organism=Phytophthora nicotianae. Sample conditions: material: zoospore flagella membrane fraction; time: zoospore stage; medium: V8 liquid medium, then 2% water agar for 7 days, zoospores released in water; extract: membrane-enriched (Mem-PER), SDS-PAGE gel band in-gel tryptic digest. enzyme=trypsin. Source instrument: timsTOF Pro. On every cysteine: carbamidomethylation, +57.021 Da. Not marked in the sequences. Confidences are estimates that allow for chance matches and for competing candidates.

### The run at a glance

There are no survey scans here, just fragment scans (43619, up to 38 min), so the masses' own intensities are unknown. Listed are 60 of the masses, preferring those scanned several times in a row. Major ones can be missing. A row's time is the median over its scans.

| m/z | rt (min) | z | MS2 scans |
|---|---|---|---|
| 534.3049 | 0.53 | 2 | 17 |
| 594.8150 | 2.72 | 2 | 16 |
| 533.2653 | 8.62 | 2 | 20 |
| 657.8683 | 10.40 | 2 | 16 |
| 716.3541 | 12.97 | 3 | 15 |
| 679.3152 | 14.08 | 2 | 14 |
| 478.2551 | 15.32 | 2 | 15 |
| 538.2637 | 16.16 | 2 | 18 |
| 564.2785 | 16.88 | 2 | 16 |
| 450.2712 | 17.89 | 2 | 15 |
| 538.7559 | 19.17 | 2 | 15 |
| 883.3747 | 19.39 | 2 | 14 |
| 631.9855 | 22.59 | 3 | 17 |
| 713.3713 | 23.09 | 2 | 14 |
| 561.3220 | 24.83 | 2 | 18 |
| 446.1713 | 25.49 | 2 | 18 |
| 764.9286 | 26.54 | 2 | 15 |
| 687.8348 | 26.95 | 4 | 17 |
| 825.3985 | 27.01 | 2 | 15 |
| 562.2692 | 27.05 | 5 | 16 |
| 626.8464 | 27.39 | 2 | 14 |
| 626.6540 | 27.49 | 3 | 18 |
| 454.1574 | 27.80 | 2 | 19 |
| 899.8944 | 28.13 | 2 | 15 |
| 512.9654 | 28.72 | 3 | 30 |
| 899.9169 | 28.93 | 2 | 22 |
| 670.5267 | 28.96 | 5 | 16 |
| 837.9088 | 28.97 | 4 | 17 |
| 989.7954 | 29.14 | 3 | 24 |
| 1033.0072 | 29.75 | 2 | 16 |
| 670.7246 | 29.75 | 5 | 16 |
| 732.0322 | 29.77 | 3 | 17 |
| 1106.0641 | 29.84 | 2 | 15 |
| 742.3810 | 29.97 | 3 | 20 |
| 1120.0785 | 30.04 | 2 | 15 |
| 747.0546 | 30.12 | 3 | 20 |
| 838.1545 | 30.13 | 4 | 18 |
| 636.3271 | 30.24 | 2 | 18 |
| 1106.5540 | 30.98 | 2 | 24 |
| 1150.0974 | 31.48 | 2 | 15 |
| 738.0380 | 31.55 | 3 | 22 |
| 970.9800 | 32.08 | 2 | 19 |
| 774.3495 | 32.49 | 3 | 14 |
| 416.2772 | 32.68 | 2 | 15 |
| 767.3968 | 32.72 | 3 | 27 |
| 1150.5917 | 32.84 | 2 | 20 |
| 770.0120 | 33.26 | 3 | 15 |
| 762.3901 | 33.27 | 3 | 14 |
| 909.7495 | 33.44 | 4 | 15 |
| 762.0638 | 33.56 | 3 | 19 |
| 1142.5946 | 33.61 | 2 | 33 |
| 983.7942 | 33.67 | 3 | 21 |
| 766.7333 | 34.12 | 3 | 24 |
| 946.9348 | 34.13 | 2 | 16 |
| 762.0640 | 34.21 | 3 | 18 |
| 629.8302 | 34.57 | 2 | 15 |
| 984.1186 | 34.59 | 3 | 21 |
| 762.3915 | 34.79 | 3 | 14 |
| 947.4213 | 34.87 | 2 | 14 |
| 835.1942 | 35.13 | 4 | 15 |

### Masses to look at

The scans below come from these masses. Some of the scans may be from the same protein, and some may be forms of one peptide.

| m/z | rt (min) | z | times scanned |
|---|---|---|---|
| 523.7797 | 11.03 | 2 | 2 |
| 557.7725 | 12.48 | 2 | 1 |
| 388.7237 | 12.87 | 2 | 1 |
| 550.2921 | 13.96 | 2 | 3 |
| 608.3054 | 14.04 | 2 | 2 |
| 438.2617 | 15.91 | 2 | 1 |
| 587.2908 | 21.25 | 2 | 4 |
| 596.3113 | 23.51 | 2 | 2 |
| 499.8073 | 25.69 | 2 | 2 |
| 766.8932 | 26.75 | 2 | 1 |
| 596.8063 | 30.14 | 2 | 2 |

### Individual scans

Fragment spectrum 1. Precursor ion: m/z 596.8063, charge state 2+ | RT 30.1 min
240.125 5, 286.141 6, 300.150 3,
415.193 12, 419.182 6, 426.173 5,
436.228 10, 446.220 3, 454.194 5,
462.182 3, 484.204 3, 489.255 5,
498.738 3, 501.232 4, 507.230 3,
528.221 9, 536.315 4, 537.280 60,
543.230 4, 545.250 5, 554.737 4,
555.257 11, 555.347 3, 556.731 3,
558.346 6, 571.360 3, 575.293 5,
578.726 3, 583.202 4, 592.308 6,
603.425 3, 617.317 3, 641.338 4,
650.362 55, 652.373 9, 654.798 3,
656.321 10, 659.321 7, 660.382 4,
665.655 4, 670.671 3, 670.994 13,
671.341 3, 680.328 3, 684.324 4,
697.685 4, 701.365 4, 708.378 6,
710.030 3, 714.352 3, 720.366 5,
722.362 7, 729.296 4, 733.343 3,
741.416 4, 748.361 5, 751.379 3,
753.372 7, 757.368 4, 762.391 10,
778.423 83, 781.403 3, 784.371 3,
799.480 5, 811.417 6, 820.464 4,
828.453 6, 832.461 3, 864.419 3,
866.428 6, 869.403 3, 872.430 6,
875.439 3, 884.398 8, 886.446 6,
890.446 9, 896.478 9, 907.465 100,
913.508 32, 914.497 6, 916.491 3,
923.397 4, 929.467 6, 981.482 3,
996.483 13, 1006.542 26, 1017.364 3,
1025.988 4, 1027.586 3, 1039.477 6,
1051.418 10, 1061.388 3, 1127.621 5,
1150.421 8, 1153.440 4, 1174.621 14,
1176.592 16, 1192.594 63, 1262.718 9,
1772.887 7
Ranked matches:
#1 N[Deamidated]AVEQITNFR - 0.95
Peak identities:
* 286.141 = b3
* 436.228 = y3
* 537.280 = y4
* 650.362 = y5
* 656.321 = b6
* 757.368 = b7
* 778.423 = y6
* 890.446 = y7-NH3
* 907.465 = y7
* 1006.542 = y8
* 1192.594 = prec

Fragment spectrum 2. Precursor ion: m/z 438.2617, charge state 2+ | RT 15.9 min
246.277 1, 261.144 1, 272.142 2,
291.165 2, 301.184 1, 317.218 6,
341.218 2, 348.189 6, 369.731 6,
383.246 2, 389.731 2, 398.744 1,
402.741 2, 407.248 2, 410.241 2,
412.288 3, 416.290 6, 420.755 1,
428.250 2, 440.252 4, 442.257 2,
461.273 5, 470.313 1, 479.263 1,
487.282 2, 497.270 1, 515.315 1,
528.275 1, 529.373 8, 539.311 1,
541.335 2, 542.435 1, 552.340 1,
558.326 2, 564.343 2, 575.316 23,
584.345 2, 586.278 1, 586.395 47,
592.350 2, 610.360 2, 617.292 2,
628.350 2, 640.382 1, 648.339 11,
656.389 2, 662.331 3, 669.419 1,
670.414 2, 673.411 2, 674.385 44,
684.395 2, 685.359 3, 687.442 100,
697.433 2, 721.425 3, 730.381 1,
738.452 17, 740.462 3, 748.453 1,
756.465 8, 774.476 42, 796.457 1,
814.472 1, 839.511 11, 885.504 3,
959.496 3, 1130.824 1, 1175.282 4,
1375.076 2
Ranked matches:
#1 TSTGLVGLK - 0.99
Peak identities:
* 317.218 = y3
* 416.290 = y4
* 529.373 = y5
* 586.395 = y6
* 670.414 = y7-NH3
* 687.442 = y7
* 756.465 = y8-H2O
* 774.476 = y8

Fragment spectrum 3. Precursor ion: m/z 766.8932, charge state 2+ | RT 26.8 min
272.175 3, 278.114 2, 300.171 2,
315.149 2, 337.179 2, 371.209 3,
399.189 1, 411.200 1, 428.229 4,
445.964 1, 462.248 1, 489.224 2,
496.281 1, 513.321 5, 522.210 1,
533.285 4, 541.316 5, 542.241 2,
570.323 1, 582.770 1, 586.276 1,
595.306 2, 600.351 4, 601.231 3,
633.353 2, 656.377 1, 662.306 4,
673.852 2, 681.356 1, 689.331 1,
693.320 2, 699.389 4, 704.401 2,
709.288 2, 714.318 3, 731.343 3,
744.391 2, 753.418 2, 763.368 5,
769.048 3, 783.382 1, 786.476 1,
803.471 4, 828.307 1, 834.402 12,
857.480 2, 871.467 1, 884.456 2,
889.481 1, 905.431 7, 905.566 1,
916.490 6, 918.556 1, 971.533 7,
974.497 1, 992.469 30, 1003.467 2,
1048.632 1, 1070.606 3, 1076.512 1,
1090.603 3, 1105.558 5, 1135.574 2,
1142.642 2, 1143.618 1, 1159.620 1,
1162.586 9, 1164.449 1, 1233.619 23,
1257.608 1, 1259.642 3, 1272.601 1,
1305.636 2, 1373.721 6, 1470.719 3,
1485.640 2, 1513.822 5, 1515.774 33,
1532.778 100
Ranked matches:
#1 WLAGISAATEQETR - 0.99
Peak identities:
* 272.175 = a2
* 300.171 = b2
* 371.209 = b3
* 428.229 = b4
* 513.321 = a5
* 541.316 = b5
* 662.306 = y5
* 673.852 = y13++
* 699.389 = b7
* 763.368 = y6
* 834.402 = y7
* 871.467 = b9
* 905.431 = y8
* 992.469 = y9
* 1105.558 = y10
* 1162.586 = y11
* 1233.619 = y12
* 1257.608 = b12
* 1532.778 = prec

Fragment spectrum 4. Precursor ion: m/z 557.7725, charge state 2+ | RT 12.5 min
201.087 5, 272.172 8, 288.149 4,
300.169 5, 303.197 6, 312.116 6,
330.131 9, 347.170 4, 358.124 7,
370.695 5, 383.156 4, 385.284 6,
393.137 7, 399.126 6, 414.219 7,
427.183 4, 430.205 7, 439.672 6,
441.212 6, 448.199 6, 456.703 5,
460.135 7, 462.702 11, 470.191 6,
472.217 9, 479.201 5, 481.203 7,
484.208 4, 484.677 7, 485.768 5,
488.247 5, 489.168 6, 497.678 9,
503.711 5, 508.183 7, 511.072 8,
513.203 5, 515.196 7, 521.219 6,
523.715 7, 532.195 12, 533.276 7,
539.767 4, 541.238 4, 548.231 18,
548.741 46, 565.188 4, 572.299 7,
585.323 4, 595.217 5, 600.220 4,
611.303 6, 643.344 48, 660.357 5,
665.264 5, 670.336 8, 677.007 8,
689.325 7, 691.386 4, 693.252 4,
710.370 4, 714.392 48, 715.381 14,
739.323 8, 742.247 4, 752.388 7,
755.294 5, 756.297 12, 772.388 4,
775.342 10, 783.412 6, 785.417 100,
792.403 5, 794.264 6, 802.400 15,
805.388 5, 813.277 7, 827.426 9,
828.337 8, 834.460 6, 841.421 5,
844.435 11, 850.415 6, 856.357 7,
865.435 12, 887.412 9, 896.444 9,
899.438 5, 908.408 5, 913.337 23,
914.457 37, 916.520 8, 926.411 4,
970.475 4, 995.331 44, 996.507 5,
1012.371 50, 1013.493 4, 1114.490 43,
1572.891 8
Ranked matches:
#1 AEEAAEELPR - 0.98
Peak identities:
* 201.087 = b2
* 272.172 = y2
* 312.116 = b3-H2O
* 330.131 = b3
* 383.156 = b4-H2O
* 643.344 = y5
* 785.417 = y7
* 896.444 = y8-H2O
* 914.457 = y8

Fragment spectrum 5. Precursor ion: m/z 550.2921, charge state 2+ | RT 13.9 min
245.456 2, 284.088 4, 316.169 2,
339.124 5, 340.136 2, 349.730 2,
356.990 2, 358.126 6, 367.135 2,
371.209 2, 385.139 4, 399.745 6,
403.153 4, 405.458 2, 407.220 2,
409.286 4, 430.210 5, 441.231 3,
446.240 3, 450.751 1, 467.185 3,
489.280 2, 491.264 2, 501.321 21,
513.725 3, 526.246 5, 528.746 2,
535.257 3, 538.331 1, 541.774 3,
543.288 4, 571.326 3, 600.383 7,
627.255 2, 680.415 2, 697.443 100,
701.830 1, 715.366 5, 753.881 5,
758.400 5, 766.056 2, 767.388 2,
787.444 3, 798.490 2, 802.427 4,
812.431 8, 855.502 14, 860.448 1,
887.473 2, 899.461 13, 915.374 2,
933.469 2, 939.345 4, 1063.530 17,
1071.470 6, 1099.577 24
Ranked matches:
#1 EDGTPVIVNR - 0.99
Peak identities:
* 284.088 = b3-H2O
* 371.209 = y3-NH3
* 385.139 = b4-H2O
* 399.745 = y7++
* 403.153 = b4
* 409.286 = int PVIV
* 501.321 = y4
* 541.774 = prec-NH3++
* 600.383 = y5
* 680.415 = y6-NH3
* 697.443 = y6
* 798.490 = y7
* 855.502 = y8
* 1099.577 = prec

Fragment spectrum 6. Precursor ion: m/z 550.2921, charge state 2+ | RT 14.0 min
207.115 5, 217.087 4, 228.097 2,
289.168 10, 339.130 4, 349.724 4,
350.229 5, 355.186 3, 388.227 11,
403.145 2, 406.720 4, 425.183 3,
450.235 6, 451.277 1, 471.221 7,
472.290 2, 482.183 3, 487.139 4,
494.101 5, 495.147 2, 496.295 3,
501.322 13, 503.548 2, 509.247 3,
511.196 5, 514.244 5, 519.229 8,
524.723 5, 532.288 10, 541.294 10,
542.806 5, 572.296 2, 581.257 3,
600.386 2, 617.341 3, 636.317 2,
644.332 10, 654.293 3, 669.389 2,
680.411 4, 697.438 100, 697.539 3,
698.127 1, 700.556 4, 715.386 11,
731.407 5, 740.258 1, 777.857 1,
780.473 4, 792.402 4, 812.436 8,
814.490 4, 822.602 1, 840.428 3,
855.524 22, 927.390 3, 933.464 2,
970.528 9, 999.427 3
The same precursor as scan 5 and at about the same time. Shared peaks include that scan's b4, y4, y5 and y6.
Ranked matches:
#1 EDGTPVIVNR - 0.99
Peak identities:
* 388.227 = y3
* 403.145 = b4
* 482.183 = b5-H2O
* 501.322 = y4
* 541.294 = prec-H2O++
* 581.257 = b6-H2O
* 600.386 = y5
* 680.411 = y6-NH3
* 697.438 = y6
* 780.473 = y7-H2O
* 970.528 = y9

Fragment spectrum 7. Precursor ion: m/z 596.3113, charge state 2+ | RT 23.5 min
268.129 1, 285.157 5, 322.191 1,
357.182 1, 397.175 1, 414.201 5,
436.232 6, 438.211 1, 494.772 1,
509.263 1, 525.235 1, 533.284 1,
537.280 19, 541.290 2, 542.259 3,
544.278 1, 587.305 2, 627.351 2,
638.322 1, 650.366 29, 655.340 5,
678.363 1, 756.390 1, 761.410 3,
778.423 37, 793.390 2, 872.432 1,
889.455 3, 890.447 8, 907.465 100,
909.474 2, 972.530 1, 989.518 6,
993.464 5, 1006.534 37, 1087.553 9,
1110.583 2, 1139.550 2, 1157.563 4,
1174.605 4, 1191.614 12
Compared with scan 1, this peptide measures about 0.99 Da lighter. The peaks in common include scan 1's y3, y4, y5, y6, y7 and y8. Shifted by that mass: that scan's b3 to 285.157, b6 to 655.340, b7 to 756.390.
Ranked matches:
#1 NAVEQITNFR - 0.99
Peak identities:
* 268.129 = b3-NH3
* 285.157 = b3
* 322.191 = y2
* 397.175 = b4-NH3
* 414.201 = b4
* 436.232 = y3
* 494.772 = y8-H2O++
* 525.235 = b5-NH3
* 537.280 = y4
* 542.259 = b5
* 587.305 = prec-H2O++
* 627.351 = a6
* 638.322 = b6-NH3
* 650.366 = y5
* 655.340 = b6
* 756.390 = b7
* 778.423 = y6
* 889.455 = y7-H2O
* 890.447 = y7-NH3
* 907.465 = y7
* 989.518 = y8-NH3
* 1006.534 = y8
* 1191.614 = prec

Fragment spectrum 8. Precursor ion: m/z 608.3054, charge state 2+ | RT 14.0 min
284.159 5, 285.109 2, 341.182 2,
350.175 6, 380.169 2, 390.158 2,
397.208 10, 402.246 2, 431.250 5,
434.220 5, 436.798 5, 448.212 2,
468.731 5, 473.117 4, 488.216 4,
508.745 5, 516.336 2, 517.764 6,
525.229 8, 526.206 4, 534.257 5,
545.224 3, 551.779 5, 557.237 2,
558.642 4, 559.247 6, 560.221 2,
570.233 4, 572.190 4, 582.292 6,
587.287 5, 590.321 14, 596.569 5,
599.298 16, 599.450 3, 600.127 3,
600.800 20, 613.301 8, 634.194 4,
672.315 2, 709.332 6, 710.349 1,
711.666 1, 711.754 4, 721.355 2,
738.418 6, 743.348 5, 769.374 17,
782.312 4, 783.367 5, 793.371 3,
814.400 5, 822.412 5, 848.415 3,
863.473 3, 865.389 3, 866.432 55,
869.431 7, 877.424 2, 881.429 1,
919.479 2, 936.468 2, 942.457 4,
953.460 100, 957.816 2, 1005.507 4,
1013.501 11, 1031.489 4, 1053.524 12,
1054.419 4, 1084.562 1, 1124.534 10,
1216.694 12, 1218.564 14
Ranked matches:
#1 YVSPGVTDYSK - 0.85
Peak identities:
* 284.159 = int VSP
* 341.182 = int VSPG
* 350.175 = b3
* 397.208 = y3
* 517.764 = y10-H2O++
* 599.298 = prec-H2O++
* 769.374 = y7
* 848.415 = y8-H2O
* 866.432 = y8
* 953.460 = y9

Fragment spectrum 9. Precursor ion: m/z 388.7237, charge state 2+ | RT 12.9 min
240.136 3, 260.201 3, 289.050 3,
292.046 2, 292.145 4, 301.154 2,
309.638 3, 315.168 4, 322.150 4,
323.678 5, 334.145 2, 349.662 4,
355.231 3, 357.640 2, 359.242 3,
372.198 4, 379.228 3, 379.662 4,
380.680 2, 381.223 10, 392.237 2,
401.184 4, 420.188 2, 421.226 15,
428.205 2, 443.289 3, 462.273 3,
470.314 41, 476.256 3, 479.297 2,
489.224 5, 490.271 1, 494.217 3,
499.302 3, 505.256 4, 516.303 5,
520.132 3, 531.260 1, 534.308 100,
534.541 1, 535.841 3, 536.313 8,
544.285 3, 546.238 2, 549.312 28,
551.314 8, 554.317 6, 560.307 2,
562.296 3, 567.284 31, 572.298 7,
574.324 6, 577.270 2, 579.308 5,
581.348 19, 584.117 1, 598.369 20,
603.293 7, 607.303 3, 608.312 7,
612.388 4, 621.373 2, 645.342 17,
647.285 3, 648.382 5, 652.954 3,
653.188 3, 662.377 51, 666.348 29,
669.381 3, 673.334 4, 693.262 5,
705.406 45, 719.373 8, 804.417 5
Ranked matches:
#1 AGVSAMIK - 0.70
Peak identities:
* 260.201 = y2
* 315.168 = b4
* 462.273 = y4
* 549.312 = y5
* 648.382 = y6
* 705.406 = y7

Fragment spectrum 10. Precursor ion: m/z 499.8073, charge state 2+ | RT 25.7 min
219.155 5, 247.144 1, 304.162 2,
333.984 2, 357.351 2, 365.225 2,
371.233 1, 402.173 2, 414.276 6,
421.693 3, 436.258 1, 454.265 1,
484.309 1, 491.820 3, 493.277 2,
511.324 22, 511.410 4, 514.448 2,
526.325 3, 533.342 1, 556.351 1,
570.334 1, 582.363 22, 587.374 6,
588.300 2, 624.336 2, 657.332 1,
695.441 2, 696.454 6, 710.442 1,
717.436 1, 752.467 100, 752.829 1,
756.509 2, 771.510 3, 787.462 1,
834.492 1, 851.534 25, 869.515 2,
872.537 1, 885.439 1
Ranked matches:
#1 FVGIAPGPIK - 0.99
Peak identities:
* 247.144 = b2
* 304.162 = b3
* 414.276 = y4
* 511.324 = y5
* 582.363 = y6
* 695.441 = y7
* 752.467 = y8
* 834.492 = b9-H2O
* 851.534 = y9

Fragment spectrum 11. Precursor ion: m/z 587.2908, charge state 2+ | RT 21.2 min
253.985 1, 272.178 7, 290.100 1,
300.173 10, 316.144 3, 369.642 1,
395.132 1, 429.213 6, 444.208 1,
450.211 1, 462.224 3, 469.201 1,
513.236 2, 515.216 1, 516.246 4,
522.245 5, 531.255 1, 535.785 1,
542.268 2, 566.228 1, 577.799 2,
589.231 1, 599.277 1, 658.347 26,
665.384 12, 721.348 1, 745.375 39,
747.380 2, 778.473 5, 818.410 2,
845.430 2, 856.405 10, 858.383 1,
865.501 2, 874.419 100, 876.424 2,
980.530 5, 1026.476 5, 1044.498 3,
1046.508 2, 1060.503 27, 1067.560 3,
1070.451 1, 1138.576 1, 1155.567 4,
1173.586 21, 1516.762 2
Ranked matches:
#1 LWESPVEADK - 0.99
Peak identities:
* 272.178 = a2
* 300.173 = b2
* 429.213 = b3
* 444.208 = y4-H2O
* 462.224 = y4
* 516.246 = b4
* 522.245 = y9-NH3++
* 658.347 = y6
* 745.375 = y7
* 856.405 = y8-H2O
* 874.419 = y8
* 1060.503 = y9
* 1173.586 = prec

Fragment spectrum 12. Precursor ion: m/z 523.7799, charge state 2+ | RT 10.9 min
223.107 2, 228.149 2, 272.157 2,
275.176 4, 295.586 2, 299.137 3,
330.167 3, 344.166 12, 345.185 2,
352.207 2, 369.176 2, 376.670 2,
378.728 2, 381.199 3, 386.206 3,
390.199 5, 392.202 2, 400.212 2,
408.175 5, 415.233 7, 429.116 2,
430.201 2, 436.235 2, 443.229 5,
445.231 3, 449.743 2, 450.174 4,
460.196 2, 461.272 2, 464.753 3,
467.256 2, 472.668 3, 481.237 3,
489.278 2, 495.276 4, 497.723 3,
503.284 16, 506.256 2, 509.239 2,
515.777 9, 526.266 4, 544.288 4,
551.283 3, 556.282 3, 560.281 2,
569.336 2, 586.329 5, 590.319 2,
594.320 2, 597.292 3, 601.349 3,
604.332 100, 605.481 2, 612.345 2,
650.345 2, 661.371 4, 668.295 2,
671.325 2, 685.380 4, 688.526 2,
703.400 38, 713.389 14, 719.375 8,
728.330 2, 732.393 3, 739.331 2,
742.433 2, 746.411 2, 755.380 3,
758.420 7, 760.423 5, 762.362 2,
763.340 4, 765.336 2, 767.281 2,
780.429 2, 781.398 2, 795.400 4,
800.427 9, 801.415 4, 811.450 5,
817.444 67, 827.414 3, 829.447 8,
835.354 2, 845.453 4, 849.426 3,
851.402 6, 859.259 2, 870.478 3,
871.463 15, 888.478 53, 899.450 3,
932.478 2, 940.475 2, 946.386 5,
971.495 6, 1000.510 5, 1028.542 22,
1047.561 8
Ranked matches:
#1 GTANVTLDAGK - 0.99
Peak identities:
* 275.176 = y3
* 330.167 = int TLD
* 352.207 = y7++
* 386.206 = int TANV
* 390.199 = y4
* 415.233 = a5
* 436.235 = y9-NH3++
* 443.229 = b5
* 495.276 = y10++
* 503.284 = y5
* 526.266 = b6-H2O
* 586.329 = y6-H2O
* 604.332 = y6
* 685.380 = y7-H2O
* 703.400 = y7
* 800.427 = y8-NH3
* 817.444 = y8
* 870.478 = y9-H2O
* 871.463 = y9-NH3
* 888.478 = y9
Likely interfering peptide: LSSPATLNSR (2+, m/z 523.29): y4 489.278, y7 758.420, y8 845.453, y9 932.478

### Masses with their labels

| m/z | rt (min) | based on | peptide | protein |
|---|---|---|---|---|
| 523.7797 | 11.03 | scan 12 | GTANVTLDAGK | 2,4-dienoyl-CoA reductase (W2IA94) |
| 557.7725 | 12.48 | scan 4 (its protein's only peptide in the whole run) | AEEAAEELPR | Cationic amino acid transporter C-terminal domain-containing protein (W2H682) (rests on one peptide) |
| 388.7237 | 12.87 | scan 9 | AGVSAMIK (uncertain) | 2,4-dienoyl-CoA reductase (W2IA94), if the peptide is right |
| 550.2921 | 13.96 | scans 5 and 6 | EDGTPVIVNR | Sodium/hydrogen exchanger (A0A0W8BD95) |
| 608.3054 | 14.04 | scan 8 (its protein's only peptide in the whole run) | YVSPGVTDYSK | phosphoenolpyruvate carboxykinase (ATP) (W2N9N6) (rests on one peptide) |
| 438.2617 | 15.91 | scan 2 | TSTGLVGLK | NADH dehydrogenase 1 alpha subcomplex subunit 5 (W2G5D4) |
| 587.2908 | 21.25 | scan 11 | LWESPVEADK | NADH dehydrogenase 1 alpha subcomplex subunit 5 (W2G5D4) |
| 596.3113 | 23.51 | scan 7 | NAVEQITNFR | NADH dehydrogenase 1 alpha subcomplex subunit 5 (W2G5D4) |
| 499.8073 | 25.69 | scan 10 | FVGIAPGPIK | 2,4-dienoyl-CoA reductase (W2IA94) |
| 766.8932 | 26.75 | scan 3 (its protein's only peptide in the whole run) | WLAGISAATEQETR | Trafficking protein particle complex subunit 6B (W2NRJ8) (rests on one peptide) |
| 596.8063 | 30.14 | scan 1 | N[Deamidated]AVEQITNFR | NADH dehydrogenase 1 alpha subcomplex subunit 5 (W2G5D4) |

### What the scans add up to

- Scans 1, 2, 7 and 11: 3 peptides of NADH dehydrogenase 1 alpha subcomplex subunit 5 (AM587_10011165, W2G5D4). These scans cover residues 14-22, 54-63 and 107-116 of its 116 residues.
- Scans 10 and 12: 2 peptides of 2,4-dienoyl-CoA reductase (L916_16688, W2IA94). These scans cover residues 155-165 and 219-228 of its 322 residues. Scan 9 may belong here too.